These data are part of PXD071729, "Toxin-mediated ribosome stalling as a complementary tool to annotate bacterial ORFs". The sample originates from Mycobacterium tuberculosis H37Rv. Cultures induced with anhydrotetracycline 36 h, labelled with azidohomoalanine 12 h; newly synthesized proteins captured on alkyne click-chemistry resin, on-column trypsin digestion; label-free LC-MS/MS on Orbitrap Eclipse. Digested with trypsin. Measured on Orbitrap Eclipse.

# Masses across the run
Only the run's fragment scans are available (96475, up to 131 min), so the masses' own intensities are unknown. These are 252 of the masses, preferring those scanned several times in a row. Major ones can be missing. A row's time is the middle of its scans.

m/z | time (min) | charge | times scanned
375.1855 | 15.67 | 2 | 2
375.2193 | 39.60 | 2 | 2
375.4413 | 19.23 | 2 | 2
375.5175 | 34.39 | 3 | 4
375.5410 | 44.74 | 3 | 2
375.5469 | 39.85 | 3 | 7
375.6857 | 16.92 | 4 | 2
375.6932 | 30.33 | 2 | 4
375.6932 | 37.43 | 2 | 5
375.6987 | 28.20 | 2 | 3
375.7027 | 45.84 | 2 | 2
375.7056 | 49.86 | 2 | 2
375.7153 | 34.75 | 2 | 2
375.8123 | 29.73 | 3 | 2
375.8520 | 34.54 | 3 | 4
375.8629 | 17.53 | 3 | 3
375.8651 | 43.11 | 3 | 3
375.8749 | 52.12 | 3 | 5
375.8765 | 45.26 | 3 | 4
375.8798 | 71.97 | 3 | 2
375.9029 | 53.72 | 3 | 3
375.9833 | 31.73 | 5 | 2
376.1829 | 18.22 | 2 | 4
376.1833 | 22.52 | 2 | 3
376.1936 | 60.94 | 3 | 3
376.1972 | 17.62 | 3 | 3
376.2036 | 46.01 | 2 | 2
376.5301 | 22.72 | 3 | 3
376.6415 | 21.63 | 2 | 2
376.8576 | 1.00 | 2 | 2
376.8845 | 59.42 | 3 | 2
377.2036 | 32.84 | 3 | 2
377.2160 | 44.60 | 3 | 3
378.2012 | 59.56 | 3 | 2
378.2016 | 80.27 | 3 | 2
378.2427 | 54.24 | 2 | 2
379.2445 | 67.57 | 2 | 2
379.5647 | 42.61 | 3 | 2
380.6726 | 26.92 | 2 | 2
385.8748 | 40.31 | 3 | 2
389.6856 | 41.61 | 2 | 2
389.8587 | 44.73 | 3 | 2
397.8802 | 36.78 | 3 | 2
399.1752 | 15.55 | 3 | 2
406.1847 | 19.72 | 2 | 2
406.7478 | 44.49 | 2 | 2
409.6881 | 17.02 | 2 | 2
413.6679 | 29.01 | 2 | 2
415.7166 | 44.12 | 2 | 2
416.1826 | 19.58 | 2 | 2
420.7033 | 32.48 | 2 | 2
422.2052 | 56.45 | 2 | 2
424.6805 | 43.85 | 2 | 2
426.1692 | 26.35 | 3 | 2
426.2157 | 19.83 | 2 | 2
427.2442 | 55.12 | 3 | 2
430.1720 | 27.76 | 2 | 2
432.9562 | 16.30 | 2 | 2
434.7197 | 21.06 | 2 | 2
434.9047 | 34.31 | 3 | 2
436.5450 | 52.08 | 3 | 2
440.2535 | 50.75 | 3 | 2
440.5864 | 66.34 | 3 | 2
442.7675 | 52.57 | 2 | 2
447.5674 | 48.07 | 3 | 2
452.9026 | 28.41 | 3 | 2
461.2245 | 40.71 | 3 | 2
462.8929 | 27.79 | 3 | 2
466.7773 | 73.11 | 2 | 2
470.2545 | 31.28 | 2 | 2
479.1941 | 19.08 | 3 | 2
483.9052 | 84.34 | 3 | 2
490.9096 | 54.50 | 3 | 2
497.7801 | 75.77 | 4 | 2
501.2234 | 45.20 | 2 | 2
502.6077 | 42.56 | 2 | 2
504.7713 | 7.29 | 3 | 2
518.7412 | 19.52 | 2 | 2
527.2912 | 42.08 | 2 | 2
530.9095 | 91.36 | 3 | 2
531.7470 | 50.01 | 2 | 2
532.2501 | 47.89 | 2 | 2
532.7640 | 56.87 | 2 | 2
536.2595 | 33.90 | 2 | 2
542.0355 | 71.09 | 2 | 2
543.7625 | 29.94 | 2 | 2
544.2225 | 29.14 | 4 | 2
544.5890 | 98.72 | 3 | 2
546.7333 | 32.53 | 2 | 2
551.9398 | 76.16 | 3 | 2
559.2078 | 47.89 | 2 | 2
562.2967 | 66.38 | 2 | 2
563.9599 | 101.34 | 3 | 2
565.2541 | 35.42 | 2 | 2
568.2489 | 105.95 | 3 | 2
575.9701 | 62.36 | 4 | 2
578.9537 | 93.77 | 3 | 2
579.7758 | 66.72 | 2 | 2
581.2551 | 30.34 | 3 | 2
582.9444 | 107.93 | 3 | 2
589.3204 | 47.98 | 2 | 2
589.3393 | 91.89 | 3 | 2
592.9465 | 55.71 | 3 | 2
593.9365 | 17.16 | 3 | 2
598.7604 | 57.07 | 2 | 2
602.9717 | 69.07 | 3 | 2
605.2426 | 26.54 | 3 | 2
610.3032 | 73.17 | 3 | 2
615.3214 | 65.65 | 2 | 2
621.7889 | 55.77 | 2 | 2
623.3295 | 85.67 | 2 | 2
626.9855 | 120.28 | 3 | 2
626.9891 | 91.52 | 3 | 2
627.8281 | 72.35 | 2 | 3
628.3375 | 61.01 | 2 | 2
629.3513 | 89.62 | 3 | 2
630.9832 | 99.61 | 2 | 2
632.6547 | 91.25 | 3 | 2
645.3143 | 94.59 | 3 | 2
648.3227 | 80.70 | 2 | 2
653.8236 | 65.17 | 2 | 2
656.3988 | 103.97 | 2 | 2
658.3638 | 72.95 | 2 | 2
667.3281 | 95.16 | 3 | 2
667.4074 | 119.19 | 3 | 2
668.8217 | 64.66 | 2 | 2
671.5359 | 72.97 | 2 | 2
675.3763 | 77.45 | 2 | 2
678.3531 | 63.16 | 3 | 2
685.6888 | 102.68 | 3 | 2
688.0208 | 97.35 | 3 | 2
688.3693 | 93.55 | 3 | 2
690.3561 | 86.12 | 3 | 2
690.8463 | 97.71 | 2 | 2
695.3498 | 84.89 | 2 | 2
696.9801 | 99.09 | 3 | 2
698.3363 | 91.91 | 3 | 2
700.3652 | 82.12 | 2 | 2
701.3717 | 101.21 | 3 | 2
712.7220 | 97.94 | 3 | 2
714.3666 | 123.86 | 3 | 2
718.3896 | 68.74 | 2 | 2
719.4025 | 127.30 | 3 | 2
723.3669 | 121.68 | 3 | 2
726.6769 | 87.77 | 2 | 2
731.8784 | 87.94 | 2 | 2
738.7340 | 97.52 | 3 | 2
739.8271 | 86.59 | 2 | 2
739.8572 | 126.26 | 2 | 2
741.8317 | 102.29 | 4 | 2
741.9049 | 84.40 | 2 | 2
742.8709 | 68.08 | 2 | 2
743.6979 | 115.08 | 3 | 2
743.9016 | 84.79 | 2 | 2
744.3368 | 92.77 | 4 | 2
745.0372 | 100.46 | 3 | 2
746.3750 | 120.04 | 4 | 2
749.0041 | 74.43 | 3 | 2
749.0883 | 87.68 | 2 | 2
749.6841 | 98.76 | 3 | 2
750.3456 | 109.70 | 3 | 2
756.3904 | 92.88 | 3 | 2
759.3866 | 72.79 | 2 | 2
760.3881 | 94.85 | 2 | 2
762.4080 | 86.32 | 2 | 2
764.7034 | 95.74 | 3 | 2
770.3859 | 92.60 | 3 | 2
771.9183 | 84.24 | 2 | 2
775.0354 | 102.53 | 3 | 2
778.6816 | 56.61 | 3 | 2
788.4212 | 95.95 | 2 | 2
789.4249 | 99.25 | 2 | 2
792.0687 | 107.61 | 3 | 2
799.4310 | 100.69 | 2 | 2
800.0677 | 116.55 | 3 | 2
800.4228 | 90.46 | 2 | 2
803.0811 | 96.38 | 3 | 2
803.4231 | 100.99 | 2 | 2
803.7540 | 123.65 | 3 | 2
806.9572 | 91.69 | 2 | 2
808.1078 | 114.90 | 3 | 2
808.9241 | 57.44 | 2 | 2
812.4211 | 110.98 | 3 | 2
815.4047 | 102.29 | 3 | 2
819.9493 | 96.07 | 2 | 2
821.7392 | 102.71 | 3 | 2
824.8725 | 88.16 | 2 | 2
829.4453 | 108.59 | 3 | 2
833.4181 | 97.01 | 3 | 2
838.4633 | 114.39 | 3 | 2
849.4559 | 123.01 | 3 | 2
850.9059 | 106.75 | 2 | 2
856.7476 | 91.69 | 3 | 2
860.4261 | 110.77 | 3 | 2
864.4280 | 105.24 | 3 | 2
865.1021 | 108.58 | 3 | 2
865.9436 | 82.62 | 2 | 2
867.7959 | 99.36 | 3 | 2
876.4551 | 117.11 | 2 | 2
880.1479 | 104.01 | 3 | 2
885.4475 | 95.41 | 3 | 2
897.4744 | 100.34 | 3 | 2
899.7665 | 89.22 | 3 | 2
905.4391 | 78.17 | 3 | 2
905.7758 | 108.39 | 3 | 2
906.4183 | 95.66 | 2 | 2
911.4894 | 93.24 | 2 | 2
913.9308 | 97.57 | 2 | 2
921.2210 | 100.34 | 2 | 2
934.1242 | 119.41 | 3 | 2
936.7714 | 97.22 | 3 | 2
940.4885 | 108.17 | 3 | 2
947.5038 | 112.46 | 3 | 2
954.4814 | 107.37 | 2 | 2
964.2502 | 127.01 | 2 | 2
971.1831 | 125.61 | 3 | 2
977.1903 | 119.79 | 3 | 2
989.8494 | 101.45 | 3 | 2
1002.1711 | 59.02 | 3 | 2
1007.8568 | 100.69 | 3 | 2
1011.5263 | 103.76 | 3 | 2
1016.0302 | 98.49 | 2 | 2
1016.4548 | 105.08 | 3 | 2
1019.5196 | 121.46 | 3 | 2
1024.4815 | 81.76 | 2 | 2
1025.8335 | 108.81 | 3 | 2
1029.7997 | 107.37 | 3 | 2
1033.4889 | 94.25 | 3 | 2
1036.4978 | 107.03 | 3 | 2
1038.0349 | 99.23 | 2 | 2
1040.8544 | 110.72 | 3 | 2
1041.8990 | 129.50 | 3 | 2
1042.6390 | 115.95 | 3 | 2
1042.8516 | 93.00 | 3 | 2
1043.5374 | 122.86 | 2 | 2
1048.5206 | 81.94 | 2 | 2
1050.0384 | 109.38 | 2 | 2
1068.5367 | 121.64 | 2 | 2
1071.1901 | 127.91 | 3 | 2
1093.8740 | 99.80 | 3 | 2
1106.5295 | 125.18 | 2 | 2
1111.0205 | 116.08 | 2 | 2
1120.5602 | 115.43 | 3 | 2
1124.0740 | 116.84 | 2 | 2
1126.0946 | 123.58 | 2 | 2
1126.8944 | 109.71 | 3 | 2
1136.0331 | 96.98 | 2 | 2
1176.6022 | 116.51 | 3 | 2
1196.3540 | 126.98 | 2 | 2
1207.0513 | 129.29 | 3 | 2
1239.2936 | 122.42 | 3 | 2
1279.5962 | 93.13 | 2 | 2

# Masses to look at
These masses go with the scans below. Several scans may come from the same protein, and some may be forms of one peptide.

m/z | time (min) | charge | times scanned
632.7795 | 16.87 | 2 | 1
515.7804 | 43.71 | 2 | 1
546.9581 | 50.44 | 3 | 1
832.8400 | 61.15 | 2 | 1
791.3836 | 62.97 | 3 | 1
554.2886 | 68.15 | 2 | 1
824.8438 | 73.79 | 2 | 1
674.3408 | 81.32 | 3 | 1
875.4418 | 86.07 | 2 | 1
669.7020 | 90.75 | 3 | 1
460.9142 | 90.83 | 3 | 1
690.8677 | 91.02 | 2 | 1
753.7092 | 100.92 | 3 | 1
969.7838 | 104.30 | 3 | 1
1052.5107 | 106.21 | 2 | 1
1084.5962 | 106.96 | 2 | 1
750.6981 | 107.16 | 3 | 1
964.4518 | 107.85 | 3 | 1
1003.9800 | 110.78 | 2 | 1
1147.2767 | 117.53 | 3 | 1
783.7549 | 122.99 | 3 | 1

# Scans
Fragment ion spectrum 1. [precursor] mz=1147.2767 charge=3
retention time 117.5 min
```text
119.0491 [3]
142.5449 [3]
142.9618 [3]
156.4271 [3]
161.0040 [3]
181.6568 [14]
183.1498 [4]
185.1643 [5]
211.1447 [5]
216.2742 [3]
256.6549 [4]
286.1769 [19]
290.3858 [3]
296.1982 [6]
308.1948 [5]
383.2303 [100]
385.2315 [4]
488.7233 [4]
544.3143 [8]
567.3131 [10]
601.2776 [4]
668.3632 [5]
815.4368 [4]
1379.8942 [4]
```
Putative IDs:
1. LVADDSVLPLRPANFVSGLESM[Oxidation]PVVFTPSPPLG picked at isotope +2, weak
Fragment assignments:
```text
119.0491 [3] [unknown]
142.5449 [3] [unknown]
142.9618 [3] [unknown]
156.4271 [3] [unknown]
161.0040 [3] [unknown]
181.6568 [14] [unknown]
183.1498 [4] [int(LP-CO)]
185.1643 [5] [a2]
211.1447 [5] [int(LP)]
216.2742 [3] [unknown]
256.6549 [4] [unknown]
286.1769 [19] [y3]
290.3858 [3] [unknown]
296.1982 [6] [int(PVV)]
308.1948 [5] [unknown]
383.2303 [100] [y4]
385.2315 [4] [unknown]
488.7233 [4] [unknown]
544.3143 [8] [int(PVVFT)]
567.3131 [10] [y6]
601.2776 [4] [b6]
668.3632 [5] [y7]
815.4368 [4] [y8]
1379.8942 [4] [unknown]
```

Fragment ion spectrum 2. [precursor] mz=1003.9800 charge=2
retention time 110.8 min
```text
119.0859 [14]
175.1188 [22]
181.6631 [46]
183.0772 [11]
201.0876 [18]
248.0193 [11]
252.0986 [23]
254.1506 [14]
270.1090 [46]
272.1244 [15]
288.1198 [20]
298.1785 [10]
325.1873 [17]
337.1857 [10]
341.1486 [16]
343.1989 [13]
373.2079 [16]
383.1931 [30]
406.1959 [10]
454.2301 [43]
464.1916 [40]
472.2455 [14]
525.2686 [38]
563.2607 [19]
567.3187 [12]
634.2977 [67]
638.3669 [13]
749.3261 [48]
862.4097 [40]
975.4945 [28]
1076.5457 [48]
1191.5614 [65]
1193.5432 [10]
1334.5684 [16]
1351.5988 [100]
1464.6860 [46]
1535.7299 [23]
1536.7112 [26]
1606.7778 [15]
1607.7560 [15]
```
Putative IDs:
1. EASIAALC[Carbamidomethyl]DTLIDAVC[Carbamidomethyl]ER, very strong
Fragment assignments:
```text
119.0859 [14] [unknown]
175.1188 [22] [y1]
181.6631 [46] [unknown]
183.0772 [11] [b2-H2O]
201.0876 [18] [b2]
248.0193 [11] [unknown]
252.0986 [23] [unknown]
254.1506 [14] [unknown]
270.1090 [46] [b3-H2O]
272.1244 [15] [unknown]
288.1198 [20] [b3]
298.1785 [10] [unknown]
325.1873 [17] [unknown]
337.1857 [10] [unknown]
341.1486 [16] [unknown]
343.1989 [13] [int(ASIA)]
373.2079 [16] [unknown]
383.1931 [30] [b4-H2O]
406.1959 [10] [unknown]
454.2301 [43] [b5-H2O]
464.1916 [40] [y3]
472.2455 [14] [b5]
525.2686 [38] [b6-H2O]
563.2607 [19] [y4]
567.3187 [12] [unknown]
634.2977 [67] [y5]
638.3669 [13] [unknown]
749.3261 [48] [y6]
862.4097 [40] [y7]
975.4945 [28] [y8]
1076.5457 [48] [y9]
1191.5614 [65] [y10]
1193.5432 [10] [unknown]
1334.5684 [16] [y11-NH3]
1351.5988 [100] [y11]
1464.6860 [46] [y12]
1535.7299 [23] [y13]
1536.7112 [26] [unknown]
1606.7778 [15] [y14]
1607.7560 [15] [unknown]
```

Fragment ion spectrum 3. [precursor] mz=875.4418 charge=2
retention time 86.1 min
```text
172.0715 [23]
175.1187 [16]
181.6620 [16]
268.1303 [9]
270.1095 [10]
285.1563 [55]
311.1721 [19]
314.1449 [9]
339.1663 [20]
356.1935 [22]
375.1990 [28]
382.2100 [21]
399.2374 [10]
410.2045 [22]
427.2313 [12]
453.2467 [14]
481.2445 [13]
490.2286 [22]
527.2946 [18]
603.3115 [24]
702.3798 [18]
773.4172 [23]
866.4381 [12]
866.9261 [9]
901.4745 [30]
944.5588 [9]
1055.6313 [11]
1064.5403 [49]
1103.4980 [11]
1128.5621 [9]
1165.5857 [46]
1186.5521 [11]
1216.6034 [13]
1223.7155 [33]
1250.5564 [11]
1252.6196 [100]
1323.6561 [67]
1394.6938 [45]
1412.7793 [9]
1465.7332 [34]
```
Putative IDs:
1. NGLAAASTYQAVIDAER, very strong
Fragment assignments:
```text
172.0715 [23] [b2]
175.1187 [16] [y1]
181.6620 [16] [unknown]
268.1303 [9] [b3-NH3]
270.1095 [10] [unknown]
285.1563 [55] [b3]
311.1721 [19] [unknown]
314.1449 [9] [unknown]
339.1663 [20] [b4-NH3]
356.1935 [22] [b4]
375.1990 [28] [y3]
382.2100 [21] [unknown]
399.2374 [10] [a5]
410.2045 [22] [b5-NH3]
427.2313 [12] [b5]
453.2467 [14] [unknown]
481.2445 [13] [b6-NH3]
490.2286 [22] [y4]
527.2946 [18] [unknown]
603.3115 [24] [y5]
702.3798 [18] [y6]
773.4172 [23] [y7]
866.4381 [12] [parent-H2O(2+)]
866.9261 [9] [parent-NH3(2+)]
901.4745 [30] [y8]
944.5588 [9] [unknown]
1055.6313 [11] [unknown]
1064.5403 [49] [y9]
1103.4980 [11] [unknown]
1128.5621 [9] [unknown]
1165.5857 [46] [y10]
1186.5521 [11] [unknown]
1216.6034 [13] [unknown]
1223.7155 [33] [unknown]
1250.5564 [11] [unknown]
1252.6196 [100] [y11]
1323.6561 [67] [y12]
1394.6938 [45] [y13]
1412.7793 [9] [unknown]
1465.7332 [34] [y14]
```

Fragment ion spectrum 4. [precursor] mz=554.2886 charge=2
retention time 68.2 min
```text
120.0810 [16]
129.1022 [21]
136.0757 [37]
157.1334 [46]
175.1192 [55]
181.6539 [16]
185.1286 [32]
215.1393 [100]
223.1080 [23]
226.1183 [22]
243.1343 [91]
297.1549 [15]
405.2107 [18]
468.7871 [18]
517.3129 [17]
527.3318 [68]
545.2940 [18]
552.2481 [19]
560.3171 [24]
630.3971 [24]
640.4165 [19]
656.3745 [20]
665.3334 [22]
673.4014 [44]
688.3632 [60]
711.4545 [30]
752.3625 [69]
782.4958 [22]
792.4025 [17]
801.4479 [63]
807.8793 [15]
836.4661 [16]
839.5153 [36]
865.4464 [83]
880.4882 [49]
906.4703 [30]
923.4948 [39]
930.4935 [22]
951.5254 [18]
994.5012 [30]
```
Putative IDs:
1. LELSLM[Oxidation]TER, very strong
Fragment assignments:
```text
120.0810 [16] [unknown]
129.1022 [21] [unknown]
136.0757 [37] [unknown]
157.1334 [46] [unknown]
175.1192 [55] [y1]
181.6539 [16] [unknown]
185.1286 [32] [unknown]
215.1393 [100] [a2]
223.1080 [23] [unknown]
226.1183 [22] [unknown]
243.1343 [91] [b2]
297.1549 [15] [unknown]
405.2107 [18] [y3]
468.7871 [18] [unknown]
517.3129 [17] [unknown]
527.3318 [68] [unknown]
545.2940 [18] [unknown]
552.2481 [19] [y4]
560.3171 [24] [unknown]
630.3971 [24] [unknown]
640.4165 [19] [unknown]
656.3745 [20] [unknown]
665.3334 [22] [y5]
673.4014 [44] [unknown]
688.3632 [60] [y6-CH4SO]
711.4545 [30] [unknown]
752.3625 [69] [y6]
782.4958 [22] [unknown]
792.4025 [17] [unknown]
801.4479 [63] [y7-CH4SO]
807.8793 [15] [unknown]
836.4661 [16] [unknown]
839.5153 [36] [unknown]
865.4464 [83] [y7]
880.4882 [49] [unknown]
906.4703 [30] [unknown]
923.4948 [39] [unknown]
930.4935 [22] [y8-CH4SO]
951.5254 [18] [unknown]
994.5012 [30] [unknown]
```

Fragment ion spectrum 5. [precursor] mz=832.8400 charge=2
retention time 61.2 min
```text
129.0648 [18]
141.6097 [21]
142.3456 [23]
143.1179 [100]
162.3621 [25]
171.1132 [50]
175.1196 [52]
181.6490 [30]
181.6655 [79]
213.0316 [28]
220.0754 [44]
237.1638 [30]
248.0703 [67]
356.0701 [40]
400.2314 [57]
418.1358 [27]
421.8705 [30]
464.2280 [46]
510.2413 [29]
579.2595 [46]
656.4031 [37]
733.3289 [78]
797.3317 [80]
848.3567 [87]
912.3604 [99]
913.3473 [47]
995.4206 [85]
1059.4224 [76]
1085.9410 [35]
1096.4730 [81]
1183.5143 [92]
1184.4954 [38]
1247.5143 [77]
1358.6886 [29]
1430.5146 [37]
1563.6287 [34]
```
Putative IDs:
1. AVSC[Carbamidomethyl]STFDSMDAM[Oxidation]AR, very strong
Fragment assignments:
```text
129.0648 [18] [unknown]
141.6097 [21] [unknown]
142.3456 [23] [unknown]
143.1179 [100] [a2]
162.3621 [25] [unknown]
171.1132 [50] [b2]
175.1196 [52] [y1]
181.6490 [30] [unknown]
181.6655 [79] [unknown]
213.0316 [28] [unknown]
220.0754 [44] [unknown]
237.1638 [30] [unknown]
248.0703 [67] [unknown]
356.0701 [40] [unknown]
400.2314 [57] [y4-CH4SO]
418.1358 [27] [unknown]
421.8705 [30] [unknown]
464.2280 [46] [y4]
510.2413 [29] [unknown]
579.2595 [46] [y5]
656.4031 [37] [unknown]
733.3289 [78] [y7-CH4SO]
797.3317 [80] [y7]
848.3567 [87] [y8-CH4SO]
912.3604 [99] [y8]
913.3473 [47] [unknown]
995.4206 [85] [unknown]
1059.4224 [76] [y9]
1085.9410 [35] [unknown]
1096.4730 [81] [y10-CH4SO]
1183.5143 [92] [y11-CH4SO]
1184.4954 [38] [unknown]
1247.5143 [77] [y11]
1358.6886 [29] [unknown]
1430.5146 [37] [unknown]
1563.6287 [34] [unknown]
```

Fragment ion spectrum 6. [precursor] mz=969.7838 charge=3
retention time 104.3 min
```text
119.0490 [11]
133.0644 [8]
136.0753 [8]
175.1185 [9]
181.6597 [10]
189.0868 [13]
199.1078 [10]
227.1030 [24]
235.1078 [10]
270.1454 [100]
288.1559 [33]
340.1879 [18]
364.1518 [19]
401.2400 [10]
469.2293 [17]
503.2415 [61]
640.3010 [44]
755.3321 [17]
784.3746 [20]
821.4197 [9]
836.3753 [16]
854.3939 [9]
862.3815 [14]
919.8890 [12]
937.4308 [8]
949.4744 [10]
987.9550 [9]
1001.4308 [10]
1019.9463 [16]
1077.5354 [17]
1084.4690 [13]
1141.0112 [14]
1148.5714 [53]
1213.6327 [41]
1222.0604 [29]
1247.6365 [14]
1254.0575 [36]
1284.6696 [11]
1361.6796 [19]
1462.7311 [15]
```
Putative IDs:
1. TSVLPELESLDGFC[Carbamidomethyl]SASLM[Oxidation]VDHPAC[Carbamidomethyl]R, very strong
Fragment assignments:
```text
119.0490 [11] [unknown]
133.0644 [8] [unknown]
136.0753 [8] [unknown]
175.1185 [9] [y1]
181.6597 [10] [unknown]
189.0868 [13] [b2]
199.1078 [10] [int(PE-CO)]
227.1030 [24] [int(PE)]
235.1078 [10] [unknown]
270.1454 [100] [b3-H2O]
288.1559 [33] [b3]
340.1879 [18] [int(LPE)]
364.1518 [19] [unknown]
401.2400 [10] [b4]
469.2293 [17] [int(PELE)]
503.2415 [61] [y4]
640.3010 [44] [y5]
755.3321 [17] [y6]
784.3746 [20] [unknown]
821.4197 [9] [unknown]
836.3753 [16] [y7-H2O]
854.3939 [9] [y7]
862.3815 [14] [y15(2+)]
919.8890 [12] [y16(2+)]
937.4308 [8] [y8-CH4SO]
949.4744 [10] [unknown]
987.9550 [9] [unknown]
1001.4308 [10] [y8]
1019.9463 [16] [y18(2+)]
1077.5354 [17] [unknown]
1084.4690 [13] [y19(2+)]
1141.0112 [14] [y20(2+)]
1148.5714 [53] [unknown]
1213.6327 [41] [unknown]
1222.0604 [29] [y22-CH4SO(2+)]
1247.6365 [14] [unknown]
1254.0575 [36] [y22(2+)]
1284.6696 [11] [unknown]
1361.6796 [19] [unknown]
1462.7311 [15] [unknown]
```

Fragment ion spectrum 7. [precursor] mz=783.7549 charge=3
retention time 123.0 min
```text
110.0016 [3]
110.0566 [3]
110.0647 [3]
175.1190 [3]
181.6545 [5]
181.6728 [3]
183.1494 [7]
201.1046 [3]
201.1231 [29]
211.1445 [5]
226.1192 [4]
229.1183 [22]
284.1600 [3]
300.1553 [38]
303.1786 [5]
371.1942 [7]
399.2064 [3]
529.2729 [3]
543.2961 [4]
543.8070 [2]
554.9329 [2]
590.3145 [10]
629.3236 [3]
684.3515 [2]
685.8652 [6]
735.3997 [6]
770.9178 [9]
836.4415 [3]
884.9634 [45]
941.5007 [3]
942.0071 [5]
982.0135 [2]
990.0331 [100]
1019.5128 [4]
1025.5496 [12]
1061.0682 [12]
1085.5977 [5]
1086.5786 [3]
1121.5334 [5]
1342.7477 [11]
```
Putative IDs:
1. DLAAPLPMAVIGDMLGVRPEQR, very strong
Fragment assignments:
```text
110.0016 [3] [unknown]
110.0566 [3] [unknown]
110.0647 [3] [unknown]
175.1190 [3] [y1]
181.6545 [5] [unknown]
181.6728 [3] [unknown]
183.1494 [7] [int(PL-CO)]
201.1046 [3] [unknown]
201.1231 [29] [a2]
211.1445 [5] [int(PL)]
226.1192 [4] [unknown]
229.1183 [22] [b2]
284.1600 [3] [unknown]
300.1553 [38] [b3]
303.1786 [5] [y2]
371.1942 [7] [b4]
399.2064 [3] [int(PMAV)]
529.2729 [3] [y4]
543.2961 [4] [y9(2+)]
543.8070 [2] [unknown]
554.9329 [2] [unknown]
590.3145 [10] [unknown]
629.3236 [3] [y11(2+)]
684.3515 [2] [unknown]
685.8652 [6] [y12(2+)]
735.3997 [6] [y13(2+)]
770.9178 [9] [y14(2+)]
836.4415 [3] [y15(2+)]
884.9634 [45] [y16(2+)]
941.5007 [3] [y17(2+)]
942.0071 [5] [y17(2+)+i]
982.0135 [2] [unknown]
990.0331 [100] [y18(2+)]
1019.5128 [4] [unknown]
1025.5496 [12] [y19(2+)]
1061.0682 [12] [y20(2+)]
1085.5977 [5] [y9]
1086.5786 [3] [unknown]
1121.5334 [5] [unknown]
1342.7477 [11] [unknown]
```

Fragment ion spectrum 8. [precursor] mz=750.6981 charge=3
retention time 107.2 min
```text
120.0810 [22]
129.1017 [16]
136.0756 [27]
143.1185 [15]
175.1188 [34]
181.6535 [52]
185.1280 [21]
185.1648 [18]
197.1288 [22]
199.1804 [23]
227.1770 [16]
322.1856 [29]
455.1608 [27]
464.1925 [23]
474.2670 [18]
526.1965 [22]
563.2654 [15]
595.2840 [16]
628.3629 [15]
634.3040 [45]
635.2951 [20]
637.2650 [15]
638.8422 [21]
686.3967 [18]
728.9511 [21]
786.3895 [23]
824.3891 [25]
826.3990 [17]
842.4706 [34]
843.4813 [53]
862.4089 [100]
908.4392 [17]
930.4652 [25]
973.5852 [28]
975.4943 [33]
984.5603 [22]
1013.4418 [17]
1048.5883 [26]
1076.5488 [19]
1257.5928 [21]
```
Relative to scan 2, this peptide measures about 243.13 Da heavier. Recurring here: that scan's y1, y3, y4, y5, y7, y8 and y9.
Putative IDs:
1. DKEASIAALC[Carbamidomethyl]DTLIDAVC[Carbamidomethyl]ER, strong
Fragment assignments:
```text
120.0810 [22] [unknown]
129.1017 [16] [unknown]
136.0756 [27] [unknown]
143.1185 [15] [unknown]
175.1188 [34] [y1]
181.6535 [52] [unknown]
185.1280 [21] [unknown]
185.1648 [18] [unknown]
197.1288 [22] [unknown]
199.1804 [23] [unknown]
227.1770 [16] [unknown]
322.1856 [29] [unknown]
455.1608 [27] [unknown]
464.1925 [23] [y3]
474.2670 [18] [unknown]
526.1965 [22] [unknown]
563.2654 [15] [y4]
595.2840 [16] [unknown]
628.3629 [15] [unknown]
634.3040 [45] [y5]
635.2951 [20] [unknown]
637.2650 [15] [unknown]
638.8422 [21] [unknown]
686.3967 [18] [unknown]
728.9511 [21] [unknown]
786.3895 [23] [b8]
824.3891 [25] [unknown]
826.3990 [17] [unknown]
842.4706 [34] [unknown]
843.4813 [53] [unknown]
862.4089 [100] [y7]
908.4392 [17] [unknown]
930.4652 [25] [y17-H2O(2+)]
973.5852 [28] [unknown]
975.4943 [33] [y8]
984.5603 [22] [unknown]
1013.4418 [17] [unknown]
1048.5883 [26] [unknown]
1076.5488 [19] [y9]
1257.5928 [21] [b12-H2O]
```

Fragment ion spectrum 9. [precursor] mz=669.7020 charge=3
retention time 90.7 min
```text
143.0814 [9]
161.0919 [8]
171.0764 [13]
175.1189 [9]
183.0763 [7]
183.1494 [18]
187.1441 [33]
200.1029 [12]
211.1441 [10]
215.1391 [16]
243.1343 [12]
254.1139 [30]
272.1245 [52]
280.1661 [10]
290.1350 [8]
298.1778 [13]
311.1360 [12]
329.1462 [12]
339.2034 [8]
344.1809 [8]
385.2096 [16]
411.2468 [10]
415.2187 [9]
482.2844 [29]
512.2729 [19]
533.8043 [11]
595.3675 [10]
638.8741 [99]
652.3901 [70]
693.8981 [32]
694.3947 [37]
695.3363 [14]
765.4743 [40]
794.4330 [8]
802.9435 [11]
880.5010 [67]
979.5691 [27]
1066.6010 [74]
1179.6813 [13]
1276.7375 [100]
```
Putative IDs:
1. STTIEAQPLSVDIGIAHVR, very strong
Fragment assignments:
```text
143.0814 [9] [unknown]
161.0919 [8] [a2]
171.0764 [13] [b2-H2O]
175.1189 [9] [y1]
183.0763 [7] [unknown]
183.1494 [18] [int(PL-CO)]
187.1441 [33] [int(TI-CO)]
200.1029 [12] [int(AQ)]
211.1441 [10] [int(PL)]
215.1391 [16] [int(TI)]
243.1343 [12] [int(IE)]
254.1139 [30] [unknown]
272.1245 [52] [b3-H2O]
280.1661 [10] [int(PLS-H2O)]
290.1350 [8] [b3]
298.1778 [13] [int(PLS)]
311.1360 [12] [int(EAQ-H2O)]
329.1462 [12] [int(EAQ)]
339.2034 [8] [int(QPL)]
344.1809 [8] [int(TIE)]
385.2096 [16] [b4-H2O]
411.2468 [10] [y3]
415.2187 [9] [int(TIEA)]
482.2844 [29] [y4]
512.2729 [19] [int(PLSVD)]
533.8043 [11] [y10(2+)]
595.3675 [10] [y5]
638.8741 [99] [y12(2+)]
652.3901 [70] [y6]
693.8981 [32] [y13-H2O(2+)]
694.3947 [37] [y13-NH3(2+)]
695.3363 [14] [unknown]
765.4743 [40] [y7]
794.4330 [8] [y15-NH3(2+)]
802.9435 [11] [y15(2+)]
880.5010 [67] [y8]
979.5691 [27] [y9]
1066.6010 [74] [y10]
1179.6813 [13] [y11]
1276.7375 [100] [y12]
```

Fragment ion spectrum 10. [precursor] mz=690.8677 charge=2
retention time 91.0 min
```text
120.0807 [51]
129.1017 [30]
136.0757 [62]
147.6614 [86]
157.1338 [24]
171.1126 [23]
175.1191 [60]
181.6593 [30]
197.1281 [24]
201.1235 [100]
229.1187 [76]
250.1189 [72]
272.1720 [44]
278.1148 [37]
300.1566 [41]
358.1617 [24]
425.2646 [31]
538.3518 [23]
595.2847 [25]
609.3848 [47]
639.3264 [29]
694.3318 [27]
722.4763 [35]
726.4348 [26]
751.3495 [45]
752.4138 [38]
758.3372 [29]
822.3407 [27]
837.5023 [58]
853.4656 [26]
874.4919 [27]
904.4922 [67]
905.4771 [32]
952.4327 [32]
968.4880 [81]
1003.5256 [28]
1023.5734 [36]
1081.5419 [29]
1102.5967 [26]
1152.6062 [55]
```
Putative IDs:
1. VEEWDIALLHR, very strong
Fragment assignments:
```text
120.0807 [51] [unknown]
129.1017 [30] [unknown]
136.0757 [62] [unknown]
147.6614 [86] [unknown]
157.1338 [24] [unknown]
171.1126 [23] [unknown]
175.1191 [60] [y1]
181.6593 [30] [unknown]
197.1281 [24] [unknown]
201.1235 [100] [a2]
229.1187 [76] [b2]
250.1189 [72] [unknown]
272.1720 [44] [unknown]
278.1148 [37] [unknown]
300.1566 [41] [int(DIA)]
358.1617 [24] [b3]
425.2646 [31] [y3]
538.3518 [23] [y4]
595.2847 [25] [unknown]
609.3848 [47] [y5]
639.3264 [29] [unknown]
694.3318 [27] [unknown]
722.4763 [35] [y6]
726.4348 [26] [unknown]
751.3495 [45] [unknown]
752.4138 [38] [unknown]
758.3372 [29] [unknown]
822.3407 [27] [unknown]
837.5023 [58] [y7]
853.4656 [26] [unknown]
874.4919 [27] [unknown]
904.4922 [67] [unknown]
905.4771 [32] [unknown]
952.4327 [32] [unknown]
968.4880 [81] [unknown]
1003.5256 [28] [unknown]
1023.5734 [36] [y8]
1081.5419 [29] [unknown]
1102.5967 [26] [unknown]
1152.6062 [55] [y9]
```

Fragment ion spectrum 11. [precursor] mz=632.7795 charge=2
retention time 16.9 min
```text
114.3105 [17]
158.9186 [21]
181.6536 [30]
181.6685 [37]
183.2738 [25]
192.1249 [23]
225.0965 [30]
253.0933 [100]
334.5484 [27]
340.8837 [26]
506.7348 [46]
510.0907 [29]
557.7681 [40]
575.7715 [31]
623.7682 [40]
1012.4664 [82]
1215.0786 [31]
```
Putative IDs:
1. DHPSHEGAC[Carbamidomethyl]VR, weak
Fragment assignments:
```text
114.3105 [17] [unknown]
158.9186 [21] [unknown]
181.6536 [30] [unknown]
181.6685 [37] [unknown]
183.2738 [25] [unknown]
192.1249 [23] [unknown]
225.0965 [30] [a2]
253.0933 [100] [b2]
334.5484 [27] [unknown]
340.8837 [26] [unknown]
506.7348 [46] [y9(2+)]
510.0907 [29] [unknown]
557.7681 [40] [unknown]
575.7715 [31] [unknown]
623.7682 [40] [parent-H2O(2+)]
1012.4664 [82] [y9]
1215.0786 [31] [unknown]
```

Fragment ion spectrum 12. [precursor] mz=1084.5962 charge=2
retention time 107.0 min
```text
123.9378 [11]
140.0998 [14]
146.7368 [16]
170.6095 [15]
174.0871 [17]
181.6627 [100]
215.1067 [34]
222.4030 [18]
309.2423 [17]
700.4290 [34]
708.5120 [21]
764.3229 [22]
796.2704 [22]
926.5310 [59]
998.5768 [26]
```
Putative IDs:
1. GAADITVLC[Carbamidomethyl]VVAAPEGIAALQK picked at isotope +1, weak
Fragment assignments:
```text
123.9378 [11] [unknown]
140.0998 [14] [unknown]
146.7368 [16] [unknown]
170.6095 [15] [unknown]
174.0871 [17] [unknown]
181.6627 [100] [unknown]
215.1067 [34] [unknown]
222.4030 [18] [unknown]
309.2423 [17] [unknown]
700.4290 [34] [y7]
708.5120 [21] [unknown]
764.3229 [22] [unknown]
796.2704 [22] [unknown]
926.5310 [59] [y9]
998.5768 [26] [unknown]
```

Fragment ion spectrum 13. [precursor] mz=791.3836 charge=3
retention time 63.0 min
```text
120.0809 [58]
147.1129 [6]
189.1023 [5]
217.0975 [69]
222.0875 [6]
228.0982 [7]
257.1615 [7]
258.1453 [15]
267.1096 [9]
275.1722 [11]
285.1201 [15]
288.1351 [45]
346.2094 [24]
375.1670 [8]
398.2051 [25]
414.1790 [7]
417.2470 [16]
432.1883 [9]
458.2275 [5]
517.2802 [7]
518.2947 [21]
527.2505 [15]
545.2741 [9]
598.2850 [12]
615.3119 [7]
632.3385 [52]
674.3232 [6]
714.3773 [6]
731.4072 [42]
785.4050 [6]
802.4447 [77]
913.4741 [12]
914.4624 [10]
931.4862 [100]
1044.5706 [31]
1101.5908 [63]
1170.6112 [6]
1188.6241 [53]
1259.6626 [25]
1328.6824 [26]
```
Putative IDs:
1. QAEEATDTVLAANHDATTSSALR, weak
Fragment assignments:
```text
120.0809 [58] [unknown]
147.1129 [6] [unknown]
189.1023 [5] [unknown]
217.0975 [69] [unknown]
222.0875 [6] [unknown]
228.0982 [7] [unknown]
257.1615 [7] [unknown]
258.1453 [15] [unknown]
267.1096 [9] [unknown]
275.1722 [11] [unknown]
285.1201 [15] [unknown]
288.1351 [45] [unknown]
346.2094 [24] [unknown]
375.1670 [8] [unknown]
398.2051 [25] [unknown]
414.1790 [7] [unknown]
417.2470 [16] [unknown]
432.1883 [9] [unknown]
458.2275 [5] [unknown]
517.2802 [7] [unknown]
518.2947 [21] [unknown]
527.2505 [15] [unknown]
545.2741 [9] [unknown]
598.2850 [12] [unknown]
615.3119 [7] [unknown]
632.3385 [52] [unknown]
674.3232 [6] [unknown]
714.3773 [6] [y14(2+)]
731.4072 [42] [unknown]
785.4050 [6] [unknown]
802.4447 [77] [unknown]
913.4741 [12] [unknown]
914.4624 [10] [unknown]
931.4862 [100] [unknown]
1044.5706 [31] [unknown]
1101.5908 [63] [unknown]
1170.6112 [6] [unknown]
1188.6241 [53] [unknown]
1259.6626 [25] [unknown]
1328.6824 [26] [unknown]
```

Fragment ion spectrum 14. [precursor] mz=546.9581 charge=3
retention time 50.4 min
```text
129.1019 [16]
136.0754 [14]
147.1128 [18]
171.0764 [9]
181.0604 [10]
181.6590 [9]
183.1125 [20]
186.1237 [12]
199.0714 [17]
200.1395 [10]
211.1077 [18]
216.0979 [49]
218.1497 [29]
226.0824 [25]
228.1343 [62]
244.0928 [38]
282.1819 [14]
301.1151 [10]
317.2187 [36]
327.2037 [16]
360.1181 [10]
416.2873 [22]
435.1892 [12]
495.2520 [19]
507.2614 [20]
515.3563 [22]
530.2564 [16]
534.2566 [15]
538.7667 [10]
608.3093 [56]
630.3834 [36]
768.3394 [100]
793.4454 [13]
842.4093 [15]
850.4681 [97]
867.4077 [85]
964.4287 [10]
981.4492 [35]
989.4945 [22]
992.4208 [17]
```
Putative IDs:
1. VGVAATGGALSTN[Deamidated]GHAVR, weak
2. PPRMYLARYASSAR, very weak
Fragment assignments for the first candidate:
```text
129.1019 [16] [a2]
136.0754 [14] [unknown]
147.1128 [18] [unknown]
171.0764 [9] [unknown]
181.0604 [10] [unknown]
181.6590 [9] [unknown]
183.1125 [20] [unknown]
186.1237 [12] [unknown]
199.0714 [17] [unknown]
200.1395 [10] [unknown]
211.1077 [18] [unknown]
216.0979 [49] [unknown]
218.1497 [29] [unknown]
226.0824 [25] [unknown]
228.1343 [62] [unknown]
244.0928 [38] [unknown]
282.1819 [14] [unknown]
301.1151 [10] [unknown]
317.2187 [36] [unknown]
327.2037 [16] [b4]
360.1181 [10] [unknown]
416.2873 [22] [unknown]
435.1892 [12] [unknown]
495.2520 [19] [unknown]
507.2614 [20] [unknown]
515.3563 [22] [unknown]
530.2564 [16] [unknown]
534.2566 [15] [unknown]
538.7667 [10] [unknown]
608.3093 [56] [unknown]
630.3834 [36] [unknown]
768.3394 [100] [unknown]
793.4454 [13] [unknown]
842.4093 [15] [y8]
850.4681 [97] [unknown]
867.4077 [85] [unknown]
964.4287 [10] [unknown]
981.4492 [35] [unknown]
989.4945 [22] [unknown]
992.4208 [17] [unknown]
```

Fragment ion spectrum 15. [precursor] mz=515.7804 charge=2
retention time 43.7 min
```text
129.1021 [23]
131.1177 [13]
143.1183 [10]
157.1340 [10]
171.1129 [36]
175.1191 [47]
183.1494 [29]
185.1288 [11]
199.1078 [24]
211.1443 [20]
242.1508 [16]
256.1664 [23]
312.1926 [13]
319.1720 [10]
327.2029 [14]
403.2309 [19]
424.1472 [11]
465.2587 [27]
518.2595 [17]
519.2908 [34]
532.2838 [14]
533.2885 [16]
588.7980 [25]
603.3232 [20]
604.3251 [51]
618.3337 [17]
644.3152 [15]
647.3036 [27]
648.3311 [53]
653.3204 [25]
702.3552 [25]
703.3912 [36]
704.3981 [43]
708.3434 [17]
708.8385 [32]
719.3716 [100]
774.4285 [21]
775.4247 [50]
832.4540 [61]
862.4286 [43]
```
Putative IDs:
1. TPLAETVGSR, very strong
Fragment assignments:
```text
129.1021 [23] [unknown]
131.1177 [13] [unknown]
143.1183 [10] [unknown]
157.1340 [10] [unknown]
171.1129 [36] [a2]
175.1191 [47] [y1]
183.1494 [29] [unknown]
185.1288 [11] [unknown]
199.1078 [24] [b2]
211.1443 [20] [unknown]
242.1508 [16] [unknown]
256.1664 [23] [unknown]
312.1926 [13] [b3]
319.1720 [10] [y3]
327.2029 [14] [unknown]
403.2309 [19] [unknown]
424.1472 [11] [unknown]
465.2587 [27] [y9(2+)]
518.2595 [17] [unknown]
519.2908 [34] [y5]
532.2838 [14] [unknown]
533.2885 [16] [unknown]
588.7980 [25] [unknown]
603.3232 [20] [unknown]
604.3251 [51] [unknown]
618.3337 [17] [unknown]
644.3152 [15] [unknown]
647.3036 [27] [unknown]
648.3311 [53] [y6]
653.3204 [25] [unknown]
702.3552 [25] [unknown]
703.3912 [36] [unknown]
704.3981 [43] [unknown]
708.3434 [17] [unknown]
708.8385 [32] [unknown]
719.3716 [100] [y7]
774.4285 [21] [unknown]
775.4247 [50] [unknown]
832.4540 [61] [y8]
862.4286 [43] [unknown]
```
Probably mixed in: IQEGSGLSKEDIDR (3+, m/z 516.26): b2 242.1508, y3 403.2309, y4 518.2595, y5 647.3036, y7 862.4286

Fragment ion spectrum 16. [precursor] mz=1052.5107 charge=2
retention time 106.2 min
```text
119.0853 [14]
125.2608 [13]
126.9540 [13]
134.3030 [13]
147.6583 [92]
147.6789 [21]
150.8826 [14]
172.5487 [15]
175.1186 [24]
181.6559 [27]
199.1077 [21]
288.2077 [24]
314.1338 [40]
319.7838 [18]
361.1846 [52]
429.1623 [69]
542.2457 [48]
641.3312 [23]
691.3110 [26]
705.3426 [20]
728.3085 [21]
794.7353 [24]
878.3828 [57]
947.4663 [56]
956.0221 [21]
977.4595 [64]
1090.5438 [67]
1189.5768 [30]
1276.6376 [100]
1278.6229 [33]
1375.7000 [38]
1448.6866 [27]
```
Putative IDs:
1. ADPTDDLVSVLVSSEVDGER picked at isotope +1, strong
Fragment assignments:
```text
119.0853 [14] [unknown]
125.2608 [13] [unknown]
126.9540 [13] [unknown]
134.3030 [13] [unknown]
147.6583 [92] [unknown]
147.6789 [21] [unknown]
150.8826 [14] [unknown]
172.5487 [15] [unknown]
175.1186 [24] [y1]
181.6559 [27] [unknown]
199.1077 [21] [unknown]
288.2077 [24] [unknown]
314.1338 [40] [int(DPT)]
319.7838 [18] [unknown]
361.1846 [52] [y3]
429.1623 [69] [int(DPTD)]
542.2457 [48] [int(PTDDL)]
641.3312 [23] [unknown]
691.3110 [26] [unknown]
705.3426 [20] [unknown]
728.3085 [21] [b7]
794.7353 [24] [unknown]
878.3828 [57] [y8]
947.4663 [56] [unknown]
956.0221 [21] [unknown]
977.4595 [64] [y9]
1090.5438 [67] [y10]
1189.5768 [30] [unknown]
1276.6376 [100] [y12]
1278.6229 [33] [unknown]
1375.7000 [38] [y13]
1448.6866 [27] [unknown]
```

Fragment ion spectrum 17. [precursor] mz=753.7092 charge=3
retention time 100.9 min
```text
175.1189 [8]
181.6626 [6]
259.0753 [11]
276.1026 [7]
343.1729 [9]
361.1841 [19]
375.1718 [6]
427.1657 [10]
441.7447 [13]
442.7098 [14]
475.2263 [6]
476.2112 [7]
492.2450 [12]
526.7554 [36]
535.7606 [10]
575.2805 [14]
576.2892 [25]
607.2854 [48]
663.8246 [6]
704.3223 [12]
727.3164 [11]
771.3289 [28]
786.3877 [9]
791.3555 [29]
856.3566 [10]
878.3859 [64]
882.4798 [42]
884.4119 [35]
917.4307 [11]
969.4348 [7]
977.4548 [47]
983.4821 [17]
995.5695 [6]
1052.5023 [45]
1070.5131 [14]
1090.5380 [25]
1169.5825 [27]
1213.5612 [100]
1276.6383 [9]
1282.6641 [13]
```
Putative IDs:
1. RADPTDDLVSVLVSSEVDGER, very strong
Fragment assignments:
```text
175.1189 [8] [y1]
181.6626 [6] [unknown]
259.0753 [11] [unknown]
276.1026 [7] [unknown]
343.1729 [9] [b3]
361.1841 [19] [y3]
375.1718 [6] [unknown]
427.1657 [10] [unknown]
441.7447 [13] [unknown]
442.7098 [14] [b8(2+)]
475.2263 [6] [unknown]
476.2112 [7] [y4]
492.2450 [12] [b9(2+)]
526.7554 [36] [b10-H2O(2+)]
535.7606 [10] [b10(2+)]
575.2805 [14] [y5]
576.2892 [25] [b11-H2O(2+)]
607.2854 [48] [unknown]
663.8246 [6] [unknown]
704.3223 [12] [y6]
727.3164 [11] [unknown]
771.3289 [28] [b7]
786.3877 [9] [unknown]
791.3555 [29] [y7]
856.3566 [10] [unknown]
878.3859 [64] [y8]
882.4798 [42] [unknown]
884.4119 [35] [b8]
917.4307 [11] [unknown]
969.4348 [7] [unknown]
977.4548 [47] [y9]
983.4821 [17] [b9]
995.5695 [6] [unknown]
1052.5023 [45] [b10-H2O]
1070.5131 [14] [b10]
1090.5380 [25] [y10]
1169.5825 [27] [b11]
1213.5612 [100] [unknown]
1276.6383 [9] [y12]
1282.6641 [13] [b12]
```
Probably mixed in: QM[Oxidation]VSVATAMIPFLEHDDANR (3+, m/z 754.36): b2 276.1026, b3 375.1718, y4 475.2263, y6 727.3164, y7 856.3566, y8 969.4348, y10 1213.5612

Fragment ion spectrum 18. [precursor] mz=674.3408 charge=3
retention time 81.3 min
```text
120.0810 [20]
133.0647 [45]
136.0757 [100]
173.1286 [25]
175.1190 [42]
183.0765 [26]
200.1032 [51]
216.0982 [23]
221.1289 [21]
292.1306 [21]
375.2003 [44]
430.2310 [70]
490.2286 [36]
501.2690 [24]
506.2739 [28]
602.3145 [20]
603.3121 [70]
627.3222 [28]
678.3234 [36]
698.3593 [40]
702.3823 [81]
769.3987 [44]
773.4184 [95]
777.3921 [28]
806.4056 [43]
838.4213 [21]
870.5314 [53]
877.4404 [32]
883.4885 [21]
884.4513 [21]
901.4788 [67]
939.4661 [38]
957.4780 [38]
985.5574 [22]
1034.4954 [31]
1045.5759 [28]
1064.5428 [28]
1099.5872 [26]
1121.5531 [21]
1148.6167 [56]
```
Relative to scan 3, the neutral mass is about 271.13 Da heavier. Recurring here: that scan's y1, y3, y4, y5, y6, y7, y8 and y9. Moved by the same mass: that scan's b4 to 627.3222 (b6 here), b5 to 698.3593 (b7 here).
Putative IDs:
1. DRNGLAAASTYQAVIDAER, very strong
Fragment assignments:
```text
120.0810 [20] [unknown]
133.0647 [45] [unknown]
136.0757 [100] [imm Y]
173.1286 [25] [unknown]
175.1190 [42] [y1]
183.0765 [26] [unknown]
200.1032 [51] [int(QA)]
216.0982 [23] [unknown]
221.1289 [21] [unknown]
292.1306 [21] [int(YQ)]
375.2003 [44] [y3]
430.2310 [70] [unknown]
490.2286 [36] [y4]
501.2690 [24] [unknown]
506.2739 [28] [unknown]
602.3145 [20] [unknown]
603.3121 [70] [y5]
627.3222 [28] [b6]
678.3234 [36] [unknown]
698.3593 [40] [b7]
702.3823 [81] [y6]
769.3987 [44] [b8]
773.4184 [95] [y7]
777.3921 [28] [unknown]
806.4056 [43] [unknown]
838.4213 [21] [b9-H2O]
870.5314 [53] [unknown]
877.4404 [32] [unknown]
883.4885 [21] [unknown]
884.4513 [21] [y8-NH3]
901.4788 [67] [y8]
939.4661 [38] [b10-H2O]
957.4780 [38] [b10]
985.5574 [22] [unknown]
1034.4954 [31] [unknown]
1045.5759 [28] [unknown]
1064.5428 [28] [y9]
1099.5872 [26] [unknown]
1121.5531 [21] [unknown]
1148.6167 [56] [unknown]
```

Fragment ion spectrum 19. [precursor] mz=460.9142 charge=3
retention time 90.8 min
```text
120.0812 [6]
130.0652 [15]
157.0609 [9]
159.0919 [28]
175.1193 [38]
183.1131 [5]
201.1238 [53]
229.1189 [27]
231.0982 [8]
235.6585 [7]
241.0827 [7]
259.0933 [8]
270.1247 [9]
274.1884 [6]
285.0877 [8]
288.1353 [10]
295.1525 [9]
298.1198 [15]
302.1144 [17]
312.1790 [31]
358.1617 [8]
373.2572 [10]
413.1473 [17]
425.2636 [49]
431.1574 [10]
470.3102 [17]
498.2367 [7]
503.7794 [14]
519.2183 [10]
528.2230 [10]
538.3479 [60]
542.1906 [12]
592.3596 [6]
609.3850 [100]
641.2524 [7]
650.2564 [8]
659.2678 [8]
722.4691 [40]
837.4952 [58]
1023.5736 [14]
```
Same neutral mass as scan 10, at another charge and at about the same time. Recurring here: that scan's b3, y1, y3, y4, y5, y6, y7 and y8.
Putative IDs:
1. VEEWDIALLHR, very strong
Fragment assignments:
```text
120.0812 [6] [unknown]
130.0652 [15] [unknown]
157.0609 [9] [unknown]
159.0919 [28] [imm W]
175.1193 [38] [y1]
183.1131 [5] [unknown]
201.1238 [53] [a2]
229.1189 [27] [b2]
231.0982 [8] [int(EE-CO)]
235.6585 [7] [unknown]
241.0827 [7] [int(EE-H2O)]
259.0933 [8] [int(EE)]
270.1247 [9] [unknown]
274.1884 [6] [unknown]
285.0877 [8] [unknown]
288.1353 [10] [unknown]
295.1525 [9] [y2-NH3]
298.1198 [15] [unknown]
302.1144 [17] [int(WD)]
312.1790 [31] [y2]
358.1617 [8] [b3]
373.2572 [10] [unknown]
413.1473 [17] [int(EWD-H2O)]
425.2636 [49] [y3]
431.1574 [10] [int(EWD)]
470.3102 [17] [unknown]
498.2367 [7] [unknown]
503.7794 [14] [y8-NH3(2+)]
519.2183 [10] [unknown]
528.2230 [10] [unknown]
538.3479 [60] [y4]
542.1906 [12] [unknown]
592.3596 [6] [y5-NH3]
609.3850 [100] [y5]
641.2524 [7] [b5-H2O]
650.2564 [8] [unknown]
659.2678 [8] [b5]
722.4691 [40] [y6]
837.4952 [58] [y7]
1023.5736 [14] [y8]
```

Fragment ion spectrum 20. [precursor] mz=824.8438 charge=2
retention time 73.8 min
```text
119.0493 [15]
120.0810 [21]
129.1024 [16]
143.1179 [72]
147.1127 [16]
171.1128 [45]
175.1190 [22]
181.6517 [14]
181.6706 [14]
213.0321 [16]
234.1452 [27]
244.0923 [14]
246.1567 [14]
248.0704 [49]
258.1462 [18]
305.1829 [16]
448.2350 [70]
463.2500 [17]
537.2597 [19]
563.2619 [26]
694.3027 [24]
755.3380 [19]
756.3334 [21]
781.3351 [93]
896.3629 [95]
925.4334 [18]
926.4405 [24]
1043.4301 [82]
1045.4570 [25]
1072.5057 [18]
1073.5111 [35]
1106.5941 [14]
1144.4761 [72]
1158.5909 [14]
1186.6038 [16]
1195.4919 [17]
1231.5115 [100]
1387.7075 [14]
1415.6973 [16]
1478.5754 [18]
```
Relative to scan 5, this peptide measures about 15.99 Da lighter. Recurring here: scan 5's b2 and y1. Moved by the same mass: scan 5's y4 to 448.2350, y5 to 563.2619, y7 to 781.3351, y8 to 896.3629, y9 to 1043.4301.
Putative IDs:
1. AVSC[Carbamidomethyl]STFDSMDAMAR, very strong
Fragment assignments:
```text
119.0493 [15] [unknown]
120.0810 [21] [imm F]
129.1024 [16] [unknown]
143.1179 [72] [a2]
147.1127 [16] [unknown]
171.1128 [45] [b2]
175.1190 [22] [y1]
181.6517 [14] [unknown]
181.6706 [14] [unknown]
213.0321 [16] [unknown]
234.1452 [27] [unknown]
244.0923 [14] [unknown]
246.1567 [14] [y2]
248.0704 [49] [int(SC[Carbamidomethyl])]
258.1462 [18] [b3]
305.1829 [16] [unknown]
448.2350 [70] [y4]
463.2500 [17] [unknown]
537.2597 [19] [unknown]
563.2619 [26] [y5]
694.3027 [24] [y6]
755.3380 [19] [unknown]
756.3334 [21] [unknown]
781.3351 [93] [y7]
896.3629 [95] [y8]
925.4334 [18] [unknown]
926.4405 [24] [unknown]
1043.4301 [82] [y9]
1045.4570 [25] [unknown]
1072.5057 [18] [unknown]
1073.5111 [35] [unknown]
1106.5941 [14] [unknown]
1144.4761 [72] [y10]
1158.5909 [14] [unknown]
1186.6038 [16] [unknown]
1195.4919 [17] [unknown]
1231.5115 [100] [y11]
1387.7075 [14] [unknown]
1415.6973 [16] [unknown]
1478.5754 [18] [y13]
```
Probably mixed in: AERGEPDLGFISAASK (2+, m/z 824.42): y1 147.1127, y2 234.1452, y3 305.1829, y5 463.2500, b7 755.3380, b9 925.4334, b10 1072.5057

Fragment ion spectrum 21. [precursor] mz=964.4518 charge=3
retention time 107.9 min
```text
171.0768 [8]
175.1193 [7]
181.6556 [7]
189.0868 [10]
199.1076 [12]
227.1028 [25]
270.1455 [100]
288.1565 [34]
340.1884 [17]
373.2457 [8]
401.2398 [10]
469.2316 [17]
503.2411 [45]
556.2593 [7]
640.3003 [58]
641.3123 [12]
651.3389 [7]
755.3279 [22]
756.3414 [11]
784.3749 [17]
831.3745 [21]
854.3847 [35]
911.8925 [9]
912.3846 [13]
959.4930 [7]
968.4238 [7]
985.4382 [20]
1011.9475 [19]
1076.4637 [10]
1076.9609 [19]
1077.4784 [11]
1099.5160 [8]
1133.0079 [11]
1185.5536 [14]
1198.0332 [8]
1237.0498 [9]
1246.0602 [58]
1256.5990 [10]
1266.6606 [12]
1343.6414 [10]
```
Relative to scan 6, the neutral mass is about 16.00 Da lighter. Shared peaks include scan 6's b2, b3, b4, y1, y4, y5 and y6. Shifted by that mass, divided by the ion's charge: scan 6's y8 to 985.4382, y16(2+) to 911.8925, y18(2+) to 1011.9475, y19(2+) to 1076.4637, y20(2+) to 1133.0079.
Putative IDs:
1. TSVLPELESLDGFC[Carbamidomethyl]SASLMVDHPAC[Carbamidomethyl]R, very strong
Fragment assignments:
```text
171.0768 [8] [b2-H2O]
175.1193 [7] [y1]
181.6556 [7] [unknown]
189.0868 [10] [b2]
199.1076 [12] [int(PE-CO)]
227.1028 [25] [int(PE)]
270.1455 [100] [b3-H2O]
288.1565 [34] [b3]
340.1884 [17] [int(LPE)]
373.2457 [8] [a4]
401.2398 [10] [b4]
469.2316 [17] [int(PELE)]
503.2411 [45] [y4]
556.2593 [7] [int(PELES)]
640.3003 [58] [y5]
641.3123 [12] [unknown]
651.3389 [7] [unknown]
755.3279 [22] [y6]
756.3414 [11] [unknown]
784.3749 [17] [unknown]
831.3745 [21] [unknown]
854.3847 [35] [unknown]
911.8925 [9] [y16(2+)]
912.3846 [13] [unknown]
959.4930 [7] [unknown]
968.4238 [7] [y17(2+)]
985.4382 [20] [y8]
1011.9475 [19] [y18(2+)]
1076.4637 [10] [y19(2+)]
1076.9609 [19] [y19(2+)+i]
1077.4784 [11] [unknown]
1099.5160 [8] [unknown]
1133.0079 [11] [y20(2+)]
1185.5536 [14] [y10]
1198.0332 [8] [unknown]
1237.0498 [9] [y22-H2O(2+)]
1246.0602 [58] [y22(2+)]
1256.5990 [10] [y11]
1266.6606 [12] [unknown]
1343.6414 [10] [unknown]
```

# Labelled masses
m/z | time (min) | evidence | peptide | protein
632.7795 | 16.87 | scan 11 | DHPSHEGAC[Carbamidomethyl]VR (uncertain) | Rv2558, if the peptide is right
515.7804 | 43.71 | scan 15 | TPLAETVGSR | upp
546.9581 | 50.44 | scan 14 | VGVAATGGALSTN[Deamidated]GHAVR (only a guess) | ruvA, if the peptide is right
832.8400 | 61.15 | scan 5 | AVSC[Carbamidomethyl]STFDSMDAM[Oxidation]AR | Rv2558
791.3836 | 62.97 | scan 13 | QAEEATDTVLAANHDATTSSALR (uncertain) | ruvA, if the peptide is right
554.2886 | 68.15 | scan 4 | LELSLM[Oxidation]TER | cyp142
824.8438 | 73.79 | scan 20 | AVSC[Carbamidomethyl]STFDSMDAMAR | Rv2558
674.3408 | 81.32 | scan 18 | DRNGLAAASTYQAVIDAER | cyp142
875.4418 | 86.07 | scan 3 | NGLAAASTYQAVIDAER | cyp142
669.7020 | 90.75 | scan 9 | STTIEAQPLSVDIGIAHVR | Rv2558
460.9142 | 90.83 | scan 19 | VEEWDIALLHR | Rv2558
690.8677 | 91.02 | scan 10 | VEEWDIALLHR | Rv2558
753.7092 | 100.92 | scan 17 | RADPTDDLVSVLVSSEVDGER | cyp142
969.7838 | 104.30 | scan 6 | TSVLPELESLDGFC[Carbamidomethyl]SASLM[Oxidation]VDHPAC[Carbamidomethyl]R | Rv2558
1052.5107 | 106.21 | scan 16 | ADPTDDLVSVLVSSEVDGER picked at isotope +1 | cyp142
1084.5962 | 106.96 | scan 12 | GAADITVLC[Carbamidomethyl]VVAAPEGIAALQK picked at isotope +1 (uncertain) | upp, if the peptide is right
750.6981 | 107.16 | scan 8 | DKEASIAALC[Carbamidomethyl]DTLIDAVC[Carbamidomethyl]ER | cyp142
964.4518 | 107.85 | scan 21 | TSVLPELESLDGFC[Carbamidomethyl]SASLMVDHPAC[Carbamidomethyl]R | Rv2558
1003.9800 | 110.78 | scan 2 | EASIAALC[Carbamidomethyl]DTLIDAVC[Carbamidomethyl]ER | cyp142
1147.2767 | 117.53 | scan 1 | LVADDSVLPLRPANFVSGLESM[Oxidation]PVVFTPSPPLG picked at isotope +2 (uncertain) | cyp142, if the peptide is right
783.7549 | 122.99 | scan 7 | DLAAPLPMAVIGDMLGVRPEQR | cyp142

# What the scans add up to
- Scans 2, 3, 4, 7, 8, 16, 17 and 18: 8 peptides of Steroid C26-monooxygenase (cyp142, P9WPL5). These scans cover residues 36-54, 101-120, 128-149, 194-214 and 348-356 of its 398 residues. Scan 1 may belong here too.
- Scans 5, 6, 9, 10, 19, 20 and 21: 4 peptides of Uncharacterized protein Rv2558 (Rv2558, P9WLA3). These scans cover residues 34-52, 115-125, 156-181 and 183-197 of its 236 residues. Scan 11 may belong here too.